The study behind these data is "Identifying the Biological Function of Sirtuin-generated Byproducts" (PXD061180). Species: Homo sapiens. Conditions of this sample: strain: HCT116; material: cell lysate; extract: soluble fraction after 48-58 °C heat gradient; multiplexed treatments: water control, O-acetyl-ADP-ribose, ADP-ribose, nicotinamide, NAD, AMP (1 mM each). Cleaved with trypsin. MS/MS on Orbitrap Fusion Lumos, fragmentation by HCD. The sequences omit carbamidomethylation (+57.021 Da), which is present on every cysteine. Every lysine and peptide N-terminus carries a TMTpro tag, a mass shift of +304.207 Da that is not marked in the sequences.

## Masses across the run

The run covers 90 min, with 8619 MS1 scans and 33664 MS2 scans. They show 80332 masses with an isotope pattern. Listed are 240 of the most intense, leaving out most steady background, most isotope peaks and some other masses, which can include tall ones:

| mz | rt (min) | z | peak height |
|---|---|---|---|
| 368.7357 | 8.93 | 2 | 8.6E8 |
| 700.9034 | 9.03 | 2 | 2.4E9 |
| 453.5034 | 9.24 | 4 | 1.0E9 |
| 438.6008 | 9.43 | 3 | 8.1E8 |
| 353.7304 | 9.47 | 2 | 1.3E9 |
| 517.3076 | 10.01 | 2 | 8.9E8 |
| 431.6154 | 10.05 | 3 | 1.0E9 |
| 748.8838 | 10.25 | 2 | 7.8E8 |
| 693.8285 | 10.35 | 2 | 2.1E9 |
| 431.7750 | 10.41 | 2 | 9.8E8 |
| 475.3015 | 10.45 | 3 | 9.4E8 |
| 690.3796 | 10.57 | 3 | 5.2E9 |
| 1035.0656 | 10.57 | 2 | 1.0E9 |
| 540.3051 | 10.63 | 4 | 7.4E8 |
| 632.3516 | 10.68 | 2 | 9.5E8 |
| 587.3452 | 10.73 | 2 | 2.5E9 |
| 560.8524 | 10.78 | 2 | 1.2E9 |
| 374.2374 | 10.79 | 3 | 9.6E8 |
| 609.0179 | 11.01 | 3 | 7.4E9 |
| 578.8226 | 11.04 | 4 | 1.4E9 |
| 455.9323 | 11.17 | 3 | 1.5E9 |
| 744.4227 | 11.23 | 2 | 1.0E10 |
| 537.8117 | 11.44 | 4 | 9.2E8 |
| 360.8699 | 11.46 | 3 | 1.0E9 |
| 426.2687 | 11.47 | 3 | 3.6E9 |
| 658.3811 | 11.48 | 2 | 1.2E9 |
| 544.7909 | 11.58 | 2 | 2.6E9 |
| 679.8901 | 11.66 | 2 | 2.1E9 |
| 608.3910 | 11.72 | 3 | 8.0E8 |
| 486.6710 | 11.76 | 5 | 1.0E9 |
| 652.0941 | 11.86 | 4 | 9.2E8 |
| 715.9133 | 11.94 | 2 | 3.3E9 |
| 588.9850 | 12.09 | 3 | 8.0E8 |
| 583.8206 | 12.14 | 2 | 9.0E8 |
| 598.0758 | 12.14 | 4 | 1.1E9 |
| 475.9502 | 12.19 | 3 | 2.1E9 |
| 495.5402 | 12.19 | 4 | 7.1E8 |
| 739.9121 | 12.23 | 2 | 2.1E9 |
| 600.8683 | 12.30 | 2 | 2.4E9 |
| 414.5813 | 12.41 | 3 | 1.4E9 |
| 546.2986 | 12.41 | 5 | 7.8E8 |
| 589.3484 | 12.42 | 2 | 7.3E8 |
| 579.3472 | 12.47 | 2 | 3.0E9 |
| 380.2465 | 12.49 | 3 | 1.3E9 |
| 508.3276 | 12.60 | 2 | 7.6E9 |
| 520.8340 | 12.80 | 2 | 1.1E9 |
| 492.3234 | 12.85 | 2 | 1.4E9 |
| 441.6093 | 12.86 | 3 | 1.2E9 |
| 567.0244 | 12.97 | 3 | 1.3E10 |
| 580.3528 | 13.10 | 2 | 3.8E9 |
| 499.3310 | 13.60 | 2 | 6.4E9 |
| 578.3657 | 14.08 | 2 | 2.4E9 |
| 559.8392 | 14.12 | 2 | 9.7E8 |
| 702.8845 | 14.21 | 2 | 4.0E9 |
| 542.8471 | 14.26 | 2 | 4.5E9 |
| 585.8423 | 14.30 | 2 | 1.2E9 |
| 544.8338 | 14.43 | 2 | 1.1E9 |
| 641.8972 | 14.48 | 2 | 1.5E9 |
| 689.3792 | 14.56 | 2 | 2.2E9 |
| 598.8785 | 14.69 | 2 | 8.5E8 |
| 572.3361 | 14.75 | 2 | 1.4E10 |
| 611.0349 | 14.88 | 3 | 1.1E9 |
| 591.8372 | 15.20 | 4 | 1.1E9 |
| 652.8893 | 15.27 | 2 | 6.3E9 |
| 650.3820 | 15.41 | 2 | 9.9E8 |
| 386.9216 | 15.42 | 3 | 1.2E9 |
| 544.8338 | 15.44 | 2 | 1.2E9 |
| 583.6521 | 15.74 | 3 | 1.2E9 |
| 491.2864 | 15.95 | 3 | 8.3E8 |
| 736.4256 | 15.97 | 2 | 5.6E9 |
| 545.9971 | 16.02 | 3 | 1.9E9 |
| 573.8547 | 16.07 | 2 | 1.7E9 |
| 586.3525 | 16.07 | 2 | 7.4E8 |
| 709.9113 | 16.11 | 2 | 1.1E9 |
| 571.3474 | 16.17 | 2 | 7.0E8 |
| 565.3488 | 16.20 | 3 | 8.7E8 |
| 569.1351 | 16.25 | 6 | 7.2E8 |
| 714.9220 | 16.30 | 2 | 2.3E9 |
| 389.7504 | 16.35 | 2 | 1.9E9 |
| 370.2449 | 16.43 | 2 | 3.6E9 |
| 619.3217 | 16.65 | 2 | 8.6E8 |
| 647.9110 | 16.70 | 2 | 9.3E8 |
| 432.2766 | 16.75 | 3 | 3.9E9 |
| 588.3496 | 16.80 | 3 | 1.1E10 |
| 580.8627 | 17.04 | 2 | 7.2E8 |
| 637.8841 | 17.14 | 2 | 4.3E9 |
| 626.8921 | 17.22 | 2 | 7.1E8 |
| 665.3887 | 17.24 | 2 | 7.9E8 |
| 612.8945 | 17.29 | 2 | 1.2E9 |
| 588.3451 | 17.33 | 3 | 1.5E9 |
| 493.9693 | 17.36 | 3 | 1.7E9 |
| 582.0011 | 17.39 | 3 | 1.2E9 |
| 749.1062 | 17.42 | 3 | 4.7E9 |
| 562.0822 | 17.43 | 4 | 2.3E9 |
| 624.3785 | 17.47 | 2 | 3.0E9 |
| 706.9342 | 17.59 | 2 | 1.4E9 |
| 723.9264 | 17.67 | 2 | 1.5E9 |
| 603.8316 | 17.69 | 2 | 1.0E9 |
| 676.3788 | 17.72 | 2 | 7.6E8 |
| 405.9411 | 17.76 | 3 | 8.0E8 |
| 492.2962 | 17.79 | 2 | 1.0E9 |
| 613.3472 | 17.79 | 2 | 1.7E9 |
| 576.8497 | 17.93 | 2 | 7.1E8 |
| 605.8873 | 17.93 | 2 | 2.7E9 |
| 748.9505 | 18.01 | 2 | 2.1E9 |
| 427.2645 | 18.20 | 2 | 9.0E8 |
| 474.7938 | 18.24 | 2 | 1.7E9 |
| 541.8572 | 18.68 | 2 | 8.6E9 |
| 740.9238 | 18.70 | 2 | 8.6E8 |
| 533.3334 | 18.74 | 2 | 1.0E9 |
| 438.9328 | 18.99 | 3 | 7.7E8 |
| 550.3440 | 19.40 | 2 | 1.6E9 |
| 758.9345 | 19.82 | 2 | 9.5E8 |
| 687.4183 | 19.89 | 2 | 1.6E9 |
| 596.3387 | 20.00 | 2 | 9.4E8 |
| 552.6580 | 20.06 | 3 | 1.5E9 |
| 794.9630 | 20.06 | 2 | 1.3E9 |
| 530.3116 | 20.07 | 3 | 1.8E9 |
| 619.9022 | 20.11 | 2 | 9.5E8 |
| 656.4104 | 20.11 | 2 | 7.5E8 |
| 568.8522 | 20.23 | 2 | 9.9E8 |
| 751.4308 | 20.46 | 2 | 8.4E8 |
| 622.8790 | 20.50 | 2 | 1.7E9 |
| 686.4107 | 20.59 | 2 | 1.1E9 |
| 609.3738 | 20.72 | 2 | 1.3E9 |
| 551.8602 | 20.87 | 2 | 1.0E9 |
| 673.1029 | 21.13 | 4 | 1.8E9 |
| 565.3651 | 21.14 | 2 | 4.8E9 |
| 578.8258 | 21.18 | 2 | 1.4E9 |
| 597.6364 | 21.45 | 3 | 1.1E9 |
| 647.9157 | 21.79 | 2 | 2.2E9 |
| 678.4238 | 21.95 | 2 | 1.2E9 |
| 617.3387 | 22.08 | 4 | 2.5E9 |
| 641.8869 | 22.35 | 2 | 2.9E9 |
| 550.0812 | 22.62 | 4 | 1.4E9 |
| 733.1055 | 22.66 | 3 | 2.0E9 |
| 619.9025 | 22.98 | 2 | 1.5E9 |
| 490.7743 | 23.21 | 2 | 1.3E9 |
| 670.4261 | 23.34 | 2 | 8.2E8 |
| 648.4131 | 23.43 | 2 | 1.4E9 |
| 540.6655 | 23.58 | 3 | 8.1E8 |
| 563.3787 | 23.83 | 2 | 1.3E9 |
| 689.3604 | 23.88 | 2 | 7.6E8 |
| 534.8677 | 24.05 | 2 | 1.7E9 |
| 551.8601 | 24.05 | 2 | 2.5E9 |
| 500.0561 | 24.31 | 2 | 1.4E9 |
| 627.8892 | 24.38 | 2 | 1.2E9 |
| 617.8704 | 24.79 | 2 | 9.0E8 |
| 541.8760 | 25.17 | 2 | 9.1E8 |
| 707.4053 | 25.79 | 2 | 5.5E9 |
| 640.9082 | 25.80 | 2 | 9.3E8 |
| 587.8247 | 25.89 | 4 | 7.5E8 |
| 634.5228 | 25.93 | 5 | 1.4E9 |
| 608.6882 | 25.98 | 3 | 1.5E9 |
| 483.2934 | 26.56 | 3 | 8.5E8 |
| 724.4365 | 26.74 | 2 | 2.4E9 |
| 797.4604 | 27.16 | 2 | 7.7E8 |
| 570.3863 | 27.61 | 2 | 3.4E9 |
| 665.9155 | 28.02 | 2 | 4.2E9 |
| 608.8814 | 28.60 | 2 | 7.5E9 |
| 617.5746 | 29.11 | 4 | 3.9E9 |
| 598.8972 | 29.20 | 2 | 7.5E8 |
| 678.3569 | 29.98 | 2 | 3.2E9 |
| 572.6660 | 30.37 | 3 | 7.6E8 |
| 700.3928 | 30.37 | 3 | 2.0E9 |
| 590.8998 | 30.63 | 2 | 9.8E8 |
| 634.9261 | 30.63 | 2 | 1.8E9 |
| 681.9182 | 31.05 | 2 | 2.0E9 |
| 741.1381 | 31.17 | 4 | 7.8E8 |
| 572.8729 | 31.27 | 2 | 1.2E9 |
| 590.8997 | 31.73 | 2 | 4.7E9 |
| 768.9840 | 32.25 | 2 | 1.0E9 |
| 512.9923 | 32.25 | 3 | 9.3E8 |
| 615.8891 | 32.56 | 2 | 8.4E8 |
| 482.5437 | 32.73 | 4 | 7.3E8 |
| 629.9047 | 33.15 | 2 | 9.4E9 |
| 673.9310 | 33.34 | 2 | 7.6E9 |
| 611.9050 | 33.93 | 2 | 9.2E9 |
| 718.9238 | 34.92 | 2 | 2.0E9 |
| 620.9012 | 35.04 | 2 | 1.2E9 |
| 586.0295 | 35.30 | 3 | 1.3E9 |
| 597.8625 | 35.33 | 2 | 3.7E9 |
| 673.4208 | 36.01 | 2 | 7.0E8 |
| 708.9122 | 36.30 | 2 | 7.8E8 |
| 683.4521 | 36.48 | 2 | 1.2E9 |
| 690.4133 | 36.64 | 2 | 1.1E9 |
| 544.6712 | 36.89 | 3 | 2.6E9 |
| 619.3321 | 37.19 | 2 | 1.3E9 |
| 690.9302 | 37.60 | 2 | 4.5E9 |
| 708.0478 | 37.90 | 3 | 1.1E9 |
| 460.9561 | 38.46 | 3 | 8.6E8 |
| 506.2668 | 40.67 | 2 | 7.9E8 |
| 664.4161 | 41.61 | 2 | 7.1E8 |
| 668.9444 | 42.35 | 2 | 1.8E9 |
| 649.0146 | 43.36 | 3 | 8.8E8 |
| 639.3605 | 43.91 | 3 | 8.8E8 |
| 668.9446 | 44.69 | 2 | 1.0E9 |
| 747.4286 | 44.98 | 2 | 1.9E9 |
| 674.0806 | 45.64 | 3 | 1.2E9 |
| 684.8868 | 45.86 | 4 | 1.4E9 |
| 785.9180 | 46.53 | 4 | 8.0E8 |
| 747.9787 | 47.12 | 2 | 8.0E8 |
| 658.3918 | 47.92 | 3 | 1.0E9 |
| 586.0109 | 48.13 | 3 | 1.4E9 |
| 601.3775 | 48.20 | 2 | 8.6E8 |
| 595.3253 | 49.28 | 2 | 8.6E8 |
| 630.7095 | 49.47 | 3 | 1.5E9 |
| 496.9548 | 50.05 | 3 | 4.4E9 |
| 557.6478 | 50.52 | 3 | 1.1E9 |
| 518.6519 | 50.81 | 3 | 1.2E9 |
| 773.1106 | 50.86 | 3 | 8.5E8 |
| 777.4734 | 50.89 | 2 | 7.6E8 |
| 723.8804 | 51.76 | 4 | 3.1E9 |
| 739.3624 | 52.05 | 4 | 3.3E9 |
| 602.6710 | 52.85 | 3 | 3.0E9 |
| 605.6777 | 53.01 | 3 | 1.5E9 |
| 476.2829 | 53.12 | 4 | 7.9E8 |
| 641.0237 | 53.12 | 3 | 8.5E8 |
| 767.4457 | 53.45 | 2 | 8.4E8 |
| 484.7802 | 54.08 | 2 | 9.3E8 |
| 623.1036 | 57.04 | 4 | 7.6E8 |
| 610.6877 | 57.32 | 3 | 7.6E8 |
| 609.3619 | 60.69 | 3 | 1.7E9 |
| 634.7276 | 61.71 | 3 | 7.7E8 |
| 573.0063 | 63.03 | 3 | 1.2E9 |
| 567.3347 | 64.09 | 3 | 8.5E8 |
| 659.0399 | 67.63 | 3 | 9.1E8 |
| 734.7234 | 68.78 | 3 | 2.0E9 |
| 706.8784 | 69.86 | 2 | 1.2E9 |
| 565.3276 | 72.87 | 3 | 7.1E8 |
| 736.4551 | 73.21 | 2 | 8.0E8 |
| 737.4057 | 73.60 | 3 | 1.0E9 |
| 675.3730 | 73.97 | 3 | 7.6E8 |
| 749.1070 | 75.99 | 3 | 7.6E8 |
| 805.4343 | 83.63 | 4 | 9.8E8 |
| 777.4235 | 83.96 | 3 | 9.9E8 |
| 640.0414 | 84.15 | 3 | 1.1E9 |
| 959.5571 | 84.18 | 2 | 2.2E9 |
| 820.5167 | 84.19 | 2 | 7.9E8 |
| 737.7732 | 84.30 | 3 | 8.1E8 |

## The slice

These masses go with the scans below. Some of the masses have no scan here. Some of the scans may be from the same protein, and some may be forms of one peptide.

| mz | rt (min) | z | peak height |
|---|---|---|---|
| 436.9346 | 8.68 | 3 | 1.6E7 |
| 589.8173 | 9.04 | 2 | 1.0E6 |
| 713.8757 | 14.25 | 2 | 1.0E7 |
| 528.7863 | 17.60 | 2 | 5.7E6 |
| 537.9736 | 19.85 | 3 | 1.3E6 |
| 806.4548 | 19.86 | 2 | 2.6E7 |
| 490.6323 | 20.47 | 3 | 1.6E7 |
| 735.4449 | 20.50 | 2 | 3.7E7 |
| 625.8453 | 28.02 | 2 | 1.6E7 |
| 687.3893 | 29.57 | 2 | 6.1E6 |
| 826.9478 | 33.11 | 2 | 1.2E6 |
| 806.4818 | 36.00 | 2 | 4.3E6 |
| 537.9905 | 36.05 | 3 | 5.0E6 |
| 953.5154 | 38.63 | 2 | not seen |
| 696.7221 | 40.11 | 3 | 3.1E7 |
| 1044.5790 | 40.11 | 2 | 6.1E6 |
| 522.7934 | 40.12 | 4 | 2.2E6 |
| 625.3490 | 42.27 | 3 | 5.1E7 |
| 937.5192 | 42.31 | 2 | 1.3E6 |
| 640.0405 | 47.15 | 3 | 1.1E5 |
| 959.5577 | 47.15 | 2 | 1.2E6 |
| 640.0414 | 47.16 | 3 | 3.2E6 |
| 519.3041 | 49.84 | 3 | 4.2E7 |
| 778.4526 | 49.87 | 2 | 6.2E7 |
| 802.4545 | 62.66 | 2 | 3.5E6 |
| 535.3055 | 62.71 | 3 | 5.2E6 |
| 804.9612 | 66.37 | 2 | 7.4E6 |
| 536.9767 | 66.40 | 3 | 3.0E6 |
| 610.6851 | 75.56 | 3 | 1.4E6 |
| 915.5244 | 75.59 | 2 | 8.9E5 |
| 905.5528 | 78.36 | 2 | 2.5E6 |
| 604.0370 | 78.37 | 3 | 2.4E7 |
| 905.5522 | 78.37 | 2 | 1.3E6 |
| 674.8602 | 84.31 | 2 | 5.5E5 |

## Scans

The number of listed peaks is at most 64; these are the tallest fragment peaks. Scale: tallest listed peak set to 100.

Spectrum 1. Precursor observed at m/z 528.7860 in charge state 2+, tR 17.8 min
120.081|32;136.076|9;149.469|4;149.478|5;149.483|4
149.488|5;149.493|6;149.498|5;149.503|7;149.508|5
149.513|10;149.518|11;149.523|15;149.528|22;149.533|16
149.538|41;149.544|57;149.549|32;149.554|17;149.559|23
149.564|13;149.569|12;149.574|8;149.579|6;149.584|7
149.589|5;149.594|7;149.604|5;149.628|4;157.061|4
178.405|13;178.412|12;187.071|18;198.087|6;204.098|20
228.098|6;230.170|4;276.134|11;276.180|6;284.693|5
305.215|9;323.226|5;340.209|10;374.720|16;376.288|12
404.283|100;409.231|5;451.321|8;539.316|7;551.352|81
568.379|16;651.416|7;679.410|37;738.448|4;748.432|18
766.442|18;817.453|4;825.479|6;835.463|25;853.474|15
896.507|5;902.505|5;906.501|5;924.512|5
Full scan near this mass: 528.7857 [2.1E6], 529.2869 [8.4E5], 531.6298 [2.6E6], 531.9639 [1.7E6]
Candidates: unknown

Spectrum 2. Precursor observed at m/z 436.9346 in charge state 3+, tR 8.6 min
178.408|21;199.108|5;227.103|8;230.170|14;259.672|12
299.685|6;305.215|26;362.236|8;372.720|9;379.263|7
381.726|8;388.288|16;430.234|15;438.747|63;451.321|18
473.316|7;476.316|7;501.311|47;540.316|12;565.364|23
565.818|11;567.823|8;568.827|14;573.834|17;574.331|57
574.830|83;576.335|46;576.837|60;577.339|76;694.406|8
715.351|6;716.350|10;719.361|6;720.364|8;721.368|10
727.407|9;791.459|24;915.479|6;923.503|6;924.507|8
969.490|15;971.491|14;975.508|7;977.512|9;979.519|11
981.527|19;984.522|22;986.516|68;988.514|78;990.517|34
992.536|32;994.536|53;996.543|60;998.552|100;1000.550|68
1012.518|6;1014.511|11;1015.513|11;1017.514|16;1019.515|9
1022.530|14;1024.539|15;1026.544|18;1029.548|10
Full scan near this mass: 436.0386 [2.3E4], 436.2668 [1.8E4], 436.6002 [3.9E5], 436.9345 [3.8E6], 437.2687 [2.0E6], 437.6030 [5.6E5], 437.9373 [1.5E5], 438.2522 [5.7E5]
Candidates: none found

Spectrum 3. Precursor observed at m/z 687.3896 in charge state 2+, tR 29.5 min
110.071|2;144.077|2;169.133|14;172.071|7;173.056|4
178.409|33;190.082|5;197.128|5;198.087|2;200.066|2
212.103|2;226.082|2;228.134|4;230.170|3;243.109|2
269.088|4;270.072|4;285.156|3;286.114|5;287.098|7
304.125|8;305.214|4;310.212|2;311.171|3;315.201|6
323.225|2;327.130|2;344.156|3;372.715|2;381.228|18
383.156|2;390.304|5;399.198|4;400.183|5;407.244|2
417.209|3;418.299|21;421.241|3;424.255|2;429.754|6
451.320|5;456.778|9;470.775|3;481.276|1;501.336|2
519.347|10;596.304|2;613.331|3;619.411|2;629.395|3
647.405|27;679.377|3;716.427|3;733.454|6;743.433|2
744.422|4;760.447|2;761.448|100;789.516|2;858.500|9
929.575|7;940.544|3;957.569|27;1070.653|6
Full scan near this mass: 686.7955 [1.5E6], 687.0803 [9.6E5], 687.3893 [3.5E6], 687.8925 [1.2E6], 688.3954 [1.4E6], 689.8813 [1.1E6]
Candidates:
  ITQNPVINGN (prob. 0.99)
From: Ubiquitin carboxyl-terminal hydrolase 7 (USP7, Q93009)
Explained peaks:
761.448 b4
647.405 b3
957.569 b6
418.299 b1
169.133 int PV-28
519.347 b2
858.500 b5
304.125 y3
929.575 a6
287.098 y3-17
172.071 y2-18
733.454 a4
1070.653 b7
197.128 int PV
286.114 y3-18
400.183 y4-17
190.082 y2
390.304 a1
228.134 int IN
744.422 b4-17
399.198 y4-18
305.214 intact tag
173.056 y2-17
940.544 b6-17
285.156 int ING
344.156 int TQN
311.171 int NPV
629.395 b3-18
417.209 y4
613.331 y6
743.433 b4-18
212.103 int NP
596.304 y6-17
501.336 b2-18
243.109 int QN
619.411 a3
424.255 int NPVI
310.212 int PVI
481.276 int PVING

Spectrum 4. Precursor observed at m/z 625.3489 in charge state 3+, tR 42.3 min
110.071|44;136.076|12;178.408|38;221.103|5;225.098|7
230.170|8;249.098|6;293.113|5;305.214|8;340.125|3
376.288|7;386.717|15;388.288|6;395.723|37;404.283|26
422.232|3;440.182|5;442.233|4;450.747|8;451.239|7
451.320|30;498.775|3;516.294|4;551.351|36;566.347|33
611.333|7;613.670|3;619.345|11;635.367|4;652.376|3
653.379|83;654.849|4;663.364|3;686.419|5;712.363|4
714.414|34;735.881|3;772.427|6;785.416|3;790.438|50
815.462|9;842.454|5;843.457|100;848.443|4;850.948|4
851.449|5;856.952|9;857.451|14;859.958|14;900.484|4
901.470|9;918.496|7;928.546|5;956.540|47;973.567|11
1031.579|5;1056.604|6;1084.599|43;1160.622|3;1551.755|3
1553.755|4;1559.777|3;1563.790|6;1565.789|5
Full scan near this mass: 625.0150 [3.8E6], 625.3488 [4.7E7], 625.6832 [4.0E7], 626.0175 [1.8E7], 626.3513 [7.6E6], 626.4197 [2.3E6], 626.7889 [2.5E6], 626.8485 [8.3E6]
Candidates:
  VFYELQHSDK (prob. 0.99)
From: Ubiquitin carboxyl-terminal hydrolase 7 (USP7, Q93009)
Explained peaks:
843.457 b4
653.379 y3
790.438 y4
956.540 b5
110.071 H immonium
1084.599 b6
395.723 y4(2+)
551.351 b2
714.414 b3
566.347 y2
451.320 y1
404.283 b1
386.717 y4-18(2+)
136.076 Y immonium
619.345 prec-18(3+)
901.470 y5-17
815.462 a4
305.214 intact tag
450.747 y5-18(2+)
918.496 y5
451.239 y5-17(2+)
611.333 b7(2+)
376.288 a1
225.098 int HS
1056.604 a6
772.427 y4-18
928.546 a5
293.113 int YE
1031.579 y6
440.182 int FYE
686.419 a3
712.363 b9(2+)
654.849 b8(2+)
900.484 y5-18
516.294 y6(2+)
635.367 y3-18
1160.622 y7
735.881 y9(2+)
340.125 int HSD

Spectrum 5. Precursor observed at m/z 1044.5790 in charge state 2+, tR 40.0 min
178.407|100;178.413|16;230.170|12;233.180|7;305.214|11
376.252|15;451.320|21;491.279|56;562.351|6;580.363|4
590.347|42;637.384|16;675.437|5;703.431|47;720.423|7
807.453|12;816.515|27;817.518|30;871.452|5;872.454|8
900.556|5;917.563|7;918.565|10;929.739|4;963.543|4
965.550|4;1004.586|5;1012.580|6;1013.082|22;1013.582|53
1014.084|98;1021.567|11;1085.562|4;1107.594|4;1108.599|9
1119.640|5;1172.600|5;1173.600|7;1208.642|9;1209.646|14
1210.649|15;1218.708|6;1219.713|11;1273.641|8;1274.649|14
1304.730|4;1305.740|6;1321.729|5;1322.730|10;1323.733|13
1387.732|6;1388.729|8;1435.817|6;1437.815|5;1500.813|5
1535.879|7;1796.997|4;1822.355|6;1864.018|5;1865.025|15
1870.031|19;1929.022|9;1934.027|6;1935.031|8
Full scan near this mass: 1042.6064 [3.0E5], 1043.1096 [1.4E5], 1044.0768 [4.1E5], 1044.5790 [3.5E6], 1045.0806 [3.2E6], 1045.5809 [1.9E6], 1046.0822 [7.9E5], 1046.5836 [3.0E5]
Candidates:
  ADVIITSGGVSM(+15.99)GEK (prob. 0.99)
From: Gephyrin (GPHN, Q9NQX3)
Explained peaks:
491.279 b2
703.431 b4
590.347 b3
816.515 b5
451.320 y1
637.384 y3
376.252 b1
807.453 y5-64
305.214 intact tag
1208.642 y10-64
720.423 y4-64
917.563 b6
1305.740 b11+i
562.351 a3
1012.580 prec-64(2+)
1004.586 b7
871.452 y5
1321.729 y11-64
675.437 a4
580.363 y2
1107.594 y9-64
963.543 y7-64
1304.730 b11

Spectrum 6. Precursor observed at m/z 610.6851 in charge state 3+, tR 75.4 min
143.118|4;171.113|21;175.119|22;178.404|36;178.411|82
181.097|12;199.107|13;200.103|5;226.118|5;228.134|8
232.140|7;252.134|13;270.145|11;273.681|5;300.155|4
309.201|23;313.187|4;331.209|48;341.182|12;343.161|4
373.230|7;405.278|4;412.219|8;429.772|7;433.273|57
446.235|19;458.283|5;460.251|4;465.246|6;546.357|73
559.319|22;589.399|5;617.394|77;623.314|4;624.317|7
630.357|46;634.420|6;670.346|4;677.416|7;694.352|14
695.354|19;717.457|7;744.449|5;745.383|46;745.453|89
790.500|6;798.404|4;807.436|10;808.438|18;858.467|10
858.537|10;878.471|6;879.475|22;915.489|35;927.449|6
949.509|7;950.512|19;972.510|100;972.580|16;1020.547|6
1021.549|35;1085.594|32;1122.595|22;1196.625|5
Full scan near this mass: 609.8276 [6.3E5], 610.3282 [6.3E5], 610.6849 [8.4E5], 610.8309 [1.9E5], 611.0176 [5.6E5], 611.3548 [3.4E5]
Candidates:
  QLAQLGGLDALDVGR (prob. 0.99)
From: ADP-ribosylhydrolase ARH1 (ADPRH, P54922)
Explained peaks:
972.510 y10
745.453 b4
617.394 b3
546.357 b2
433.273 b1
331.209 y3
630.357 y6
745.383 y7
915.489 y9
1085.594 y11
559.319 y5
175.119 y1
171.113 int LG
446.235 y4
972.580 b7
858.537 b5
858.467 y8
228.134 int LGG
232.140 y2
717.457 a4
1196.625 y12-17
589.399 a3
200.103 int AQ
300.155 int LDA
313.187 int LAQ
343.161 int GGLD
405.278 a1
143.118 int LG-28

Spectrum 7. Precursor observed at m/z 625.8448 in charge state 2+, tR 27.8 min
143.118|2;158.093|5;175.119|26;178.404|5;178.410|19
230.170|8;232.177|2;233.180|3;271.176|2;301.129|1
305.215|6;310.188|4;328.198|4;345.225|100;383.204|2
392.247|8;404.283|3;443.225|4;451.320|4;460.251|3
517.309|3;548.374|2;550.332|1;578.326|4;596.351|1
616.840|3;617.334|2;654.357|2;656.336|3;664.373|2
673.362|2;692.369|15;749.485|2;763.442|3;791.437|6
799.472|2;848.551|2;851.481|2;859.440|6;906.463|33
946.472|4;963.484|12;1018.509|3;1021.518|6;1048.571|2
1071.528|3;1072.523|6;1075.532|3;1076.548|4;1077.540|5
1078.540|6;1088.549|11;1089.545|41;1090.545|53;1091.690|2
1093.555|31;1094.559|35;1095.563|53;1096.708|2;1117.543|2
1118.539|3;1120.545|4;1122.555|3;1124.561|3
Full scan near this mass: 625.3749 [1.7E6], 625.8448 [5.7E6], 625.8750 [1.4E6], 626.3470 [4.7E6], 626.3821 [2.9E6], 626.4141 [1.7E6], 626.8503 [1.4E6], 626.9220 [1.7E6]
Candidates:
  SWNVDGLR (prob. 0.99)
From: DNA repair nuclease/redox regulator APEX1 (APEX1, P27695)
Explained peaks:
345.225 y3
906.463 b5
175.119 y1
692.369 b3
963.484 b6
392.247 b1
791.437 b4
305.215 intact tag
859.440 y7
158.093 y1-17
328.198 y3-17
443.225 y4-17
578.326 b2
616.840 prec-18(2+)
460.251 y4
763.442 a4
656.336 y6-17
617.334 prec-17(2+)
673.362 y6
271.176 y2-17
664.373 a3
301.129 int WN
550.332 a2

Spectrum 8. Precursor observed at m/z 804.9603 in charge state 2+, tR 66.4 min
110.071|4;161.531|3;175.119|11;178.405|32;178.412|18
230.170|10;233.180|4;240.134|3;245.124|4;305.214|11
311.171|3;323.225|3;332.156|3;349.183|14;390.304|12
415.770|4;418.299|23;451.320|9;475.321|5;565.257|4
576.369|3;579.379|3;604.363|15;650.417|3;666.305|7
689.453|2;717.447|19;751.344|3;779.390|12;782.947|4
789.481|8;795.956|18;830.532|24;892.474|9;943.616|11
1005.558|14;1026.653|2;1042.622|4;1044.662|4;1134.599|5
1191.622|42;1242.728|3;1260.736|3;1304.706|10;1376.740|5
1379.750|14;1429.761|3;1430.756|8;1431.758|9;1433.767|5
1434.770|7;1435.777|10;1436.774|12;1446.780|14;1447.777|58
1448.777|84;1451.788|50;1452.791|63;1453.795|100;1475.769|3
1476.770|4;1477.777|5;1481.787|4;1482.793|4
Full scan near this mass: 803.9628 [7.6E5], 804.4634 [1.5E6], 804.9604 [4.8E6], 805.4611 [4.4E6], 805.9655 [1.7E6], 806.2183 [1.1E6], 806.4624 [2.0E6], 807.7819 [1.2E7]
Candidates:
  LGELILTSESSR (prob. 0.99)
From: Large ribosomal subunit protein mL62 (MRPL58, Q14197)
Explained peaks:
1191.622 y11
830.532 b5
418.299 b1
717.447 b4
795.956 prec-18(2+)
604.363 b3
349.183 y3
1005.558 y9
390.304 a1
779.390 y7
305.214 intact tag
175.119 y1
943.616 b6
892.474 y8
666.305 y6
1134.599 y10
475.321 b2
1044.662 b7
245.124 y2-17
565.257 y5
332.156 y3-17
1260.736 b9
576.369 a3
1242.728 b9-18
689.453 a4
1026.653 b7-18

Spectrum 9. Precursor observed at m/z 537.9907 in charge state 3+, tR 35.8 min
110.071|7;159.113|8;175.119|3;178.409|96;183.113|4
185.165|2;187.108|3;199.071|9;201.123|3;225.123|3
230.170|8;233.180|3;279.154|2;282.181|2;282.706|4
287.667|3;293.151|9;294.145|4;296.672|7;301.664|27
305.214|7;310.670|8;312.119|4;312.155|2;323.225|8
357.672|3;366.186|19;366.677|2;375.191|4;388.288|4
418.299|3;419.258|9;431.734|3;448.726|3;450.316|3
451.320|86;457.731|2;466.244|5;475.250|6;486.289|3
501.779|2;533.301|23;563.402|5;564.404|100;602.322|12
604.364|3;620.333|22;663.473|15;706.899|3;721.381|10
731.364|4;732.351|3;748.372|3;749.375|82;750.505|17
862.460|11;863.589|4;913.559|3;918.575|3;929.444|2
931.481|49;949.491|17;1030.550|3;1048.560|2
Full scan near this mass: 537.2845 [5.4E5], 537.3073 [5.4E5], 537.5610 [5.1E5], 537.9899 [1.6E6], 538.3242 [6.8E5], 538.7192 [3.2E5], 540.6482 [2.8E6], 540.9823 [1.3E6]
Candidates:
  NNSELSVLK (prob. 0.99)
From: Epidermal growth factor receptor kinase substrate 8 (EPS8, Q12929)
Explained peaks:
564.404 y2
451.320 y1
749.375 b4
931.481 b6-18
533.301 b2
620.333 b3
949.491 b6
750.505 y4
663.473 y3
602.322 b3-18
862.460 b5
721.381 a4
419.258 b1
159.113 int SV-28
305.214 intact tag
183.113 int LS-18
282.706 y2(2+)
731.364 b4-18
863.589 y5
201.123 int LS
732.351 b4-17
1030.550 b7-18
187.108 int SV
1048.560 b7

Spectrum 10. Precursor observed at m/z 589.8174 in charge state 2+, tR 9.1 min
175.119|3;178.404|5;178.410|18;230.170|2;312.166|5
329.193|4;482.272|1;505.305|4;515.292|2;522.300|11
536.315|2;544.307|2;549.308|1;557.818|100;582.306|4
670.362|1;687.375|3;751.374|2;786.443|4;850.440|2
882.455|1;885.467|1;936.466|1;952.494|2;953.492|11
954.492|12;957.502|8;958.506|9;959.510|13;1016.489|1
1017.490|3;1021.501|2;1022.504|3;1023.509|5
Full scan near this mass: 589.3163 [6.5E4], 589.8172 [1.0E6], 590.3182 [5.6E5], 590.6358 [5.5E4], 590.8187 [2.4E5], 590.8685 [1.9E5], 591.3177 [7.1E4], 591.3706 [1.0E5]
Candidates:
  GM(+15.99)NQVPGR (prob. 0.90)
From: WD repeat-containing protein 91 (WDR91, A4D1P6)
Explained peaks:
557.818 prec-64(2+)
312.166 y3-17
786.443 b5-64
329.193 y3
687.375 b4-64
175.119 y1
850.440 b5
751.374 b4
670.362 y6

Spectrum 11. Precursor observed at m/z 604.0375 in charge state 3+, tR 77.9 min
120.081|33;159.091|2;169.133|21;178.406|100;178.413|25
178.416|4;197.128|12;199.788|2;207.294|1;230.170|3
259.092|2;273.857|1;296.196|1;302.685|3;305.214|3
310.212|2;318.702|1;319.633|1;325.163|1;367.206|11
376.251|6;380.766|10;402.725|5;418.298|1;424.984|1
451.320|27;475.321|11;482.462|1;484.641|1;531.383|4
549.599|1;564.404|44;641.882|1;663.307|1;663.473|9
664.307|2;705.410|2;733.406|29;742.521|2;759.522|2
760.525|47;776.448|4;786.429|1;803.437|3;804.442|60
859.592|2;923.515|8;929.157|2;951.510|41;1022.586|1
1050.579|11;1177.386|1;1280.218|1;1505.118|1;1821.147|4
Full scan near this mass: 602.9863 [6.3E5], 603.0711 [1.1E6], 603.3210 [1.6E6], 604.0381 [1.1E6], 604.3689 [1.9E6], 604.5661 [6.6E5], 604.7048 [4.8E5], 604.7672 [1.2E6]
Candidates:
  AVEEAFVPVIK (prob. 0.99)
From: Poly(A) polymerase alpha (PAPOLA, P51003) (or a close relative)
Explained peaks:
804.442 b5
760.525 y4
564.404 y2
951.510 b6
120.081 F immonium
733.406 b4
451.320 y1
169.133 int VP-28
197.128 int VP
1050.579 b7
475.321 b2
380.766 y4(2+)
663.473 y3
923.515 a6
376.251 b1
776.448 a5
305.214 intact tag
310.212 int PVI
259.092 int EE
705.410 a4
859.592 y5
786.429 b5-18
1022.586 a7
296.196 int VPV

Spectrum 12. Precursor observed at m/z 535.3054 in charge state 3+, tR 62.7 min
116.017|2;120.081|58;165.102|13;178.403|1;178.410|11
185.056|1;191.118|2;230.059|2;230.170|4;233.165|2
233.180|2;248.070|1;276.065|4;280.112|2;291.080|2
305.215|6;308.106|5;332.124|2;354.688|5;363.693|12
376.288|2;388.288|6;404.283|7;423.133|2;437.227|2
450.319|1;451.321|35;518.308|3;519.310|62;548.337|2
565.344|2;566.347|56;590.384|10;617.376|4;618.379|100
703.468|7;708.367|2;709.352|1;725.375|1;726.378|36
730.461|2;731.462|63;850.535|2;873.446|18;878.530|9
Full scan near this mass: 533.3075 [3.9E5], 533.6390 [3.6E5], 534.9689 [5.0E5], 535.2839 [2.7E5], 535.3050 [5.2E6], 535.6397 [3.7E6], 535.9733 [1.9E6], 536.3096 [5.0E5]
Candidates:
  VDVIFCDK (prob. 0.99)
From: Ubiquitin carboxyl-terminal hydrolase 7 (USP7, Q93009)
Explained peaks:
618.379 b3
731.462 b4
519.310 b2
120.081 F immonium
566.347 y2
726.378 y3
451.321 y1
873.446 y4
363.693 y3(2+)
590.384 a3
878.530 b5
404.283 b1
703.468 a4
305.215 intact tag
354.688 y3-18(2+)
308.106 int FC
276.065 int CD
376.288 a1
280.112 int FC-28
850.535 a5
423.133 int FCD
548.337 y2-18
437.227 y4(2+)
708.367 y3-18
709.352 y3-17
248.070 int CD-28

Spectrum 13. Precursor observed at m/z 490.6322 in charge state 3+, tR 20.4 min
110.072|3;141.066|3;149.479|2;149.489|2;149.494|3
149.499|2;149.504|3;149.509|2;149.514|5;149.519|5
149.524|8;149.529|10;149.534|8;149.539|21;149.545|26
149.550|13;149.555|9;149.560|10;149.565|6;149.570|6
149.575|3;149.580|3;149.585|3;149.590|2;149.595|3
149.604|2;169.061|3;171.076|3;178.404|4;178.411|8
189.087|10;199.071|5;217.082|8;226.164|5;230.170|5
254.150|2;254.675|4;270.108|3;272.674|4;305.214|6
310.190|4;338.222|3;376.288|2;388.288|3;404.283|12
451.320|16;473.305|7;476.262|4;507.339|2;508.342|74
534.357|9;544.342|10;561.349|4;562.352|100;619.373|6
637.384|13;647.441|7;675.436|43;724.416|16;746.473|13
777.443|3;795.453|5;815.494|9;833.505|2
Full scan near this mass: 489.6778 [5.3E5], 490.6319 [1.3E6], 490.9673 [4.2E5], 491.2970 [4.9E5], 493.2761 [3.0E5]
Candidates:
  VSAIASEGK (prob. 0.99)
From: Negative elongation factor B (NELFB, Q8WX92)
Explained peaks:
562.352 b3
508.342 y2
675.436 b4
451.320 y1
724.416 y4
637.384 y3
746.473 b5
404.283 b1
189.087 int SE-28
544.342 b3-18
815.494 b6-18
534.357 a3
217.082 int SE
647.441 a4
473.305 b2-18
619.373 y3-18
305.214 intact tag
226.164 y1(2+)
795.453 y5
199.071 int SE-18
254.675 y2(2+)
310.190 y3-18(2+)
777.443 y5-18
833.505 b6
376.288 a1

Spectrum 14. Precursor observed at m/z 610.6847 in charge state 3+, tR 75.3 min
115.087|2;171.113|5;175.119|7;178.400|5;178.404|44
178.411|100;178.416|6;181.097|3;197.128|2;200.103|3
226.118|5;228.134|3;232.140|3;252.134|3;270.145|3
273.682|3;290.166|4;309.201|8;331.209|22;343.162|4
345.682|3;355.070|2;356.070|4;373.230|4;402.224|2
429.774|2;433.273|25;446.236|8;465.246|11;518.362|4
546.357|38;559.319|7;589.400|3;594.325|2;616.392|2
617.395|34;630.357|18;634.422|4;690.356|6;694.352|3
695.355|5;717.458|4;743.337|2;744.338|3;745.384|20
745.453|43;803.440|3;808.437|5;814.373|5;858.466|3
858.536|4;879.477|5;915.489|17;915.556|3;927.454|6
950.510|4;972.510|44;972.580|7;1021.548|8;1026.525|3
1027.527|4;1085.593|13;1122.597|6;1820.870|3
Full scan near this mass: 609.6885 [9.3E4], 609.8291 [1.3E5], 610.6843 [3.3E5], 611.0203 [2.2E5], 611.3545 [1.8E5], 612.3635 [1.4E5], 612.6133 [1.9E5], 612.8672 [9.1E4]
The same precursor as scan 6 and at about the same time. The peaks in common include that scan's y4, y5, y6, y7, y8, y9, y10 and y11.
Candidates:
  QLAQLGGLDALDVGR (prob. 0.99)
From: ADP-ribosylhydrolase ARH1 (ADPRH, P54922)
Explained peaks:
972.510 y10
745.453 b4
546.357 b2
617.395 b3
433.273 b1
331.209 y3
745.384 y7
630.357 y6
915.489 y9
1085.593 y11
446.236 y4
175.119 y1
972.580 b7
559.319 y5
171.113 int LG
343.162 int GGLD
858.536 b5
717.458 a4
518.362 a2
200.103 int AQ
232.140 y2
228.134 int LGG
858.466 y8
589.400 a3
915.556 b6

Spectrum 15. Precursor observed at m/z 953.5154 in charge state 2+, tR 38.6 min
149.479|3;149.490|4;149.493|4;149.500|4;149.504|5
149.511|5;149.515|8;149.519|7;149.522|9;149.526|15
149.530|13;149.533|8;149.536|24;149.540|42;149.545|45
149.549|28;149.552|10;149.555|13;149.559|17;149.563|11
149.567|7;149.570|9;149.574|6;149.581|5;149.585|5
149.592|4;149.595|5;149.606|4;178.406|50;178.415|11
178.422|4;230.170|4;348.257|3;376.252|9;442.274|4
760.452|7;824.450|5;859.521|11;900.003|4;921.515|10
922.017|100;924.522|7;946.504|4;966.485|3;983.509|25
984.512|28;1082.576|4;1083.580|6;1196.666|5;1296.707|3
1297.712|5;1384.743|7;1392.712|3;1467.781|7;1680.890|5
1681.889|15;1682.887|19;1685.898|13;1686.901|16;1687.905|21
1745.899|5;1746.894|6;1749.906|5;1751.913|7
Candidates:
  AM(+15.99)STLVPQGGPVLCR (prob. 0.90)
From: Metastasis-associated protein MTA2 (MTA2, O94776)
Explained peaks:
984.512 y9+i
983.509 y9
859.521 b6-64
921.515 prec-64(2+)
376.252 b1
760.452 b5-64
1297.712 y12+i
824.450 b5
1082.576 y10
966.485 y9-17
1296.707 y12
348.257 a1

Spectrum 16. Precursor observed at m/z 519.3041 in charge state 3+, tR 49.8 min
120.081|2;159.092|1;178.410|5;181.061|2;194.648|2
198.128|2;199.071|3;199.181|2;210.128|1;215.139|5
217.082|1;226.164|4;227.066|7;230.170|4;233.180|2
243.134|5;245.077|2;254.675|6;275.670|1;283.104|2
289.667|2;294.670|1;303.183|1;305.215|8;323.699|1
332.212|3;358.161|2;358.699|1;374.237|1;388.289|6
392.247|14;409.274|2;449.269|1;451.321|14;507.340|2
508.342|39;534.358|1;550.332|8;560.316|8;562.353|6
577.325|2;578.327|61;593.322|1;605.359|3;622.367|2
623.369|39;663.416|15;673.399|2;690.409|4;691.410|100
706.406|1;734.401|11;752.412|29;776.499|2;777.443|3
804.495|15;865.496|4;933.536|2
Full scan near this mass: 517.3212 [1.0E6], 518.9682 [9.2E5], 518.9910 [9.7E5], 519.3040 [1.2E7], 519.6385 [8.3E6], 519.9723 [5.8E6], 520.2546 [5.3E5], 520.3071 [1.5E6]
Candidates:
  SWLIEDGK (prob. 0.99)
From: Nuclear migration protein nudC (NUDC, Q9Y266)
Explained peaks:
691.410 b3
578.327 b2
508.342 y2
623.369 y3
752.412 y4
663.416 a3
804.495 b4
451.321 y1
392.247 b1
734.401 y4-18
550.332 a2
305.215 intact tag
560.316 b2-18
227.066 int ED-18
254.675 y2(2+)
215.139 int IE-28
243.134 int IE
226.164 y1(2+)
865.496 y5
605.359 y3-18
673.399 b3-18
776.499 a4
358.161 int IED
933.536 b5
245.077 int ED
159.092 W immonium
217.082 int ED-28
303.183 y3-18(2+)

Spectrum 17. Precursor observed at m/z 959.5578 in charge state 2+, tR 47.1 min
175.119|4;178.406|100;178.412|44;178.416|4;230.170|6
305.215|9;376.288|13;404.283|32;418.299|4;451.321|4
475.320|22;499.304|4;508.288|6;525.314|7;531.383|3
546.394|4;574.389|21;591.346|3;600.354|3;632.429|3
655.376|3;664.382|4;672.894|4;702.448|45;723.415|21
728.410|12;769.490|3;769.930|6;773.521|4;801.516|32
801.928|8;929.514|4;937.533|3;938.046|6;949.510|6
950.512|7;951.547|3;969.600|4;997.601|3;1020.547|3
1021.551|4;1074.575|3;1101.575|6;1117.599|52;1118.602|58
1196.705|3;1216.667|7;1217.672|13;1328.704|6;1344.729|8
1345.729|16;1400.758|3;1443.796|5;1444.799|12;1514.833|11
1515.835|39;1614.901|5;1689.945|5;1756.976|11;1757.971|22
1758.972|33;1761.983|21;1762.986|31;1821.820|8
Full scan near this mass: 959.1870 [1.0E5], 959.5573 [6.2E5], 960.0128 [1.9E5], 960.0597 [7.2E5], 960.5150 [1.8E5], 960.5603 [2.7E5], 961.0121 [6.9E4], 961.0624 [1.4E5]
Candidates:
  VAVQVPAPEPTPGPVR (prob. 0.99)
From: Probable ATP-dependent RNA helicase DDX20 (DDX20, Q9UHI6)
Explained peaks:
1118.602 y11+i
1117.599 y11
702.448 b4
801.516 b5
404.283 b1
475.320 b2
723.415 y7
574.389 b3
376.288 a1
1514.833 y15
305.215 intact tag
1344.729 y13
525.314 y5
950.512 y9+i
1216.667 y12
949.510 y9
508.288 y5-17
1443.796 y14
175.119 y1
773.521 a5
969.600 b7
546.394 a3
1020.547 y10

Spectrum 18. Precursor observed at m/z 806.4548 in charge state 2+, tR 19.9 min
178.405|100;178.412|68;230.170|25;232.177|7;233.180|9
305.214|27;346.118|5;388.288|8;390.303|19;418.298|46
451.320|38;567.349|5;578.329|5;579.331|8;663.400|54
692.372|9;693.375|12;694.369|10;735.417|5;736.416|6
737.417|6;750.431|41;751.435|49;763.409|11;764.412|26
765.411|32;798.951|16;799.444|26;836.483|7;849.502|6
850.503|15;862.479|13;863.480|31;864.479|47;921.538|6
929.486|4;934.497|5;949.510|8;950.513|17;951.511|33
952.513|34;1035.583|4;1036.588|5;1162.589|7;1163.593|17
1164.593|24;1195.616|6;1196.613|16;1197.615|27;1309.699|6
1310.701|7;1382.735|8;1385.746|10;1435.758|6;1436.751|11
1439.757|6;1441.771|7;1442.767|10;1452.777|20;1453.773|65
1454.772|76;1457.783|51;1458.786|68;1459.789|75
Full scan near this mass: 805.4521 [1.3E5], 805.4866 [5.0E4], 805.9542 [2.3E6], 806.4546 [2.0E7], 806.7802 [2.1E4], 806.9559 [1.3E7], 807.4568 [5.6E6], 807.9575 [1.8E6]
Candidates:
  ICNAVSPDK (prob. 0.99)
From: Bifunctional methylenetetrahydrofolate dehydrogenase/cyclohydrolase, mitochondrial (MTHFD2, P13995)
Explained peaks:
663.400 y3
418.298 b1
750.431 y4
451.320 y1
305.214 intact tag
390.303 a1
862.479 b5
763.409 b4
692.372 b3
949.510 b6
849.502 y5
578.329 b2
735.417 a4

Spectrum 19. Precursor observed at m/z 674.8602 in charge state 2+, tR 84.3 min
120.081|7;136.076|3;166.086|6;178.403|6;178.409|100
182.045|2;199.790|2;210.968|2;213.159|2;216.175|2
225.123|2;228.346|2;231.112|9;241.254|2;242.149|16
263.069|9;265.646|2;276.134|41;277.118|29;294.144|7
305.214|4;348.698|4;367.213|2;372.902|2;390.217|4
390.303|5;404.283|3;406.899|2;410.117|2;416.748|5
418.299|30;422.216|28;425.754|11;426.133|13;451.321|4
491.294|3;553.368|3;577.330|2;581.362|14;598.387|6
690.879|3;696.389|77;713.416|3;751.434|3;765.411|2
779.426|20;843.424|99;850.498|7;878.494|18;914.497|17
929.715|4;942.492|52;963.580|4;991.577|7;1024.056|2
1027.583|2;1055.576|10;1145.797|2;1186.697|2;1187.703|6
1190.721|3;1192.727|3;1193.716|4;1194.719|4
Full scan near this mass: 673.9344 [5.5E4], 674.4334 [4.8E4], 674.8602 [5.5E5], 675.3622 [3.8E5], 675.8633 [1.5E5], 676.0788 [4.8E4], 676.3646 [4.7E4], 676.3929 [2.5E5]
Candidates:
  LYDM(+15.99)VLQF (prob. 0.99)
From: Negative elongation factor B (NELFB, Q8WX92)
Explained peaks:
843.424 b4
696.389 b3
942.492 b5
276.134 y2-18
418.299 b1
277.118 y2-17
779.426 b4-64
878.494 b5-64
914.497 a5
242.149 int LQ
581.362 b2
426.133 int YDM(+15.99)
1055.576 b6
263.069 int DM(+15.99)
294.144 y2
120.081 F immonium
991.577 b6-64
166.086 y1
390.303 a1
305.214 intact tag
136.076 Y immonium
553.368 a2
1027.583 a6
213.159 int VL

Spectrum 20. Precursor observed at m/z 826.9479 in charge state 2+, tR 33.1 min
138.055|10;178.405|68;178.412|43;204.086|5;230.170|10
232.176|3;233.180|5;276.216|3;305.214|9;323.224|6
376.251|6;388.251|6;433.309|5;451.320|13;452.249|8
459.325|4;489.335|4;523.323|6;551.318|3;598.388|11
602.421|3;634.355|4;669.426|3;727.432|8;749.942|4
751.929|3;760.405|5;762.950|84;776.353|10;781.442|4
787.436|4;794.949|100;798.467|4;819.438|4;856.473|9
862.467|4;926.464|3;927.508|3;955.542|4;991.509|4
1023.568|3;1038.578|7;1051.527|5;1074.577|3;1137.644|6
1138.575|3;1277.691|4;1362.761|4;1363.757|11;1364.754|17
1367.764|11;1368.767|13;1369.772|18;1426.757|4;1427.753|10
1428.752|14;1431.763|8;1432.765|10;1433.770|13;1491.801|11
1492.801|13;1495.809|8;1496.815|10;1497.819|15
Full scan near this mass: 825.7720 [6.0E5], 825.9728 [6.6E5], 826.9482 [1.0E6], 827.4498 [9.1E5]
Candidates:
  M(+15.99)VM(+15.99)VEEFK (prob. 0.90)
From: Poly(A) polymerase alpha (PAPOLA, P51003)
Explained peaks:
794.949 prec-64(2+)
451.320 y1
598.388 y2
856.473 y4
305.214 intact tag
727.432 y3
452.249 b1
1038.578 y6-64
523.323 a2
1137.644 y7-64
433.309 y1-18
991.509 b6-64
634.355 b3-64
862.467 b5-64
955.542 y5
926.464 b5
1138.575 b7-64
551.318 b2

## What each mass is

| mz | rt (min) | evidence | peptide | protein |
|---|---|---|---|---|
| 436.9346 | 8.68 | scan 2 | unknown | - |
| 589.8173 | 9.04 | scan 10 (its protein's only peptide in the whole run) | GM(+15.99)NQVPGR | WDR91 (rests on one peptide) |
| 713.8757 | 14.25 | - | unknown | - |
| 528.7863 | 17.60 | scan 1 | unknown | - |
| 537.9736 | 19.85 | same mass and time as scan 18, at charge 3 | ICNAVSPDK | MTHFD2 |
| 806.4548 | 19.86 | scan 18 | ICNAVSPDK | MTHFD2 |
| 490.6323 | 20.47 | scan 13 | VSAIASEGK | NELFB |
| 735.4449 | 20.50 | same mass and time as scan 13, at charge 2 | VSAIASEGK | NELFB |
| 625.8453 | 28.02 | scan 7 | SWNVDGLR | APEX1 |
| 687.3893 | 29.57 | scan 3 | ITQNPVINGN | USP7 |
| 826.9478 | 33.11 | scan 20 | M(+15.99)VM(+15.99)VEEFK | PAPOLA |
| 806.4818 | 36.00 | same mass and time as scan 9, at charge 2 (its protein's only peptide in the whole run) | NNSELSVLK | EPS8 (rests on one peptide) |
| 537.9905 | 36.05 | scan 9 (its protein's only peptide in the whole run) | NNSELSVLK | EPS8 (rests on one peptide) |
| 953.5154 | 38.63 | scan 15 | AM(+15.99)STLVPQGGPVLCR | MTA2 |
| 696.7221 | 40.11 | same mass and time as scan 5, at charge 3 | ADVIITSGGVSM(+15.99)GEK | GPHN |
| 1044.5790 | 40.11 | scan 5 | ADVIITSGGVSM(+15.99)GEK | GPHN |
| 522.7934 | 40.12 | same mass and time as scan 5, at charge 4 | ADVIITSGGVSM(+15.99)GEK | GPHN |
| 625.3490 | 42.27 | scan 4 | VFYELQHSDK | USP7 |
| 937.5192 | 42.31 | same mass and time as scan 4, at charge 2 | VFYELQHSDK | USP7 |
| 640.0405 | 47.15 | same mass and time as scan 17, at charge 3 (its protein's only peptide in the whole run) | VAVQVPAPEPTPGPVR | DDX20 (rests on one peptide) |
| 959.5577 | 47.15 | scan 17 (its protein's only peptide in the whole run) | VAVQVPAPEPTPGPVR | DDX20 (rests on one peptide) |
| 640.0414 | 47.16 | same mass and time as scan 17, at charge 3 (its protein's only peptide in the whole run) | VAVQVPAPEPTPGPVR | DDX20 (rests on one peptide) |
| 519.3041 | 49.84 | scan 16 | SWLIEDGK | NUDC |
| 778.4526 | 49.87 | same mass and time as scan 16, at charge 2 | SWLIEDGK | NUDC |
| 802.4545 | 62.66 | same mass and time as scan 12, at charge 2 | VDVIFCDK | USP7 |
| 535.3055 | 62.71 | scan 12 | VDVIFCDK | USP7 |
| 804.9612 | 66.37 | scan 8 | LGELILTSESSR | MRPL58 |
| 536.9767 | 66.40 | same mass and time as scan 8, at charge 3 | LGELILTSESSR | MRPL58 |
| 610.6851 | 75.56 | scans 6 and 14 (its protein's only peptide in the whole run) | QLAQLGGLDALDVGR | ADPRH (rests on one peptide) |
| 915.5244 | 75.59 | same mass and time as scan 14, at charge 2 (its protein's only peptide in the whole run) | QLAQLGGLDALDVGR | ADPRH (rests on one peptide) |
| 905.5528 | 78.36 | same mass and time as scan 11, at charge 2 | AVEEAFVPVIK | PAPOLA (or a close relative) |
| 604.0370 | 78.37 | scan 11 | AVEEAFVPVIK | PAPOLA (or a close relative) |
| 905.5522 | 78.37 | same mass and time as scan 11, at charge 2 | AVEEAFVPVIK | PAPOLA (or a close relative) |
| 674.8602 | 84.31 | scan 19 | LYDM(+15.99)VLQF | NELFB |

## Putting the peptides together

- Scans 3, 4 and 12: 3 peptides of Ubiquitin carboxyl-terminal hydrolase 7 (USP7, Q93009). These scans cover residues 36-45, 263-272 and 794-801 of its 1102 residues.
- Scans 11 and 20: 2 peptides of Poly(A) polymerase alpha (PAPOLA, P51003). These scans cover residues 148-158 and 335-342 of its 745 residues. 1 of the peptides could also come from a close relative.
- Scans 13 and 19: 2 peptides of Negative elongation factor B (NELFB, Q8WX92). These scans cover residues 77-85 and 214-221 of its 580 residues.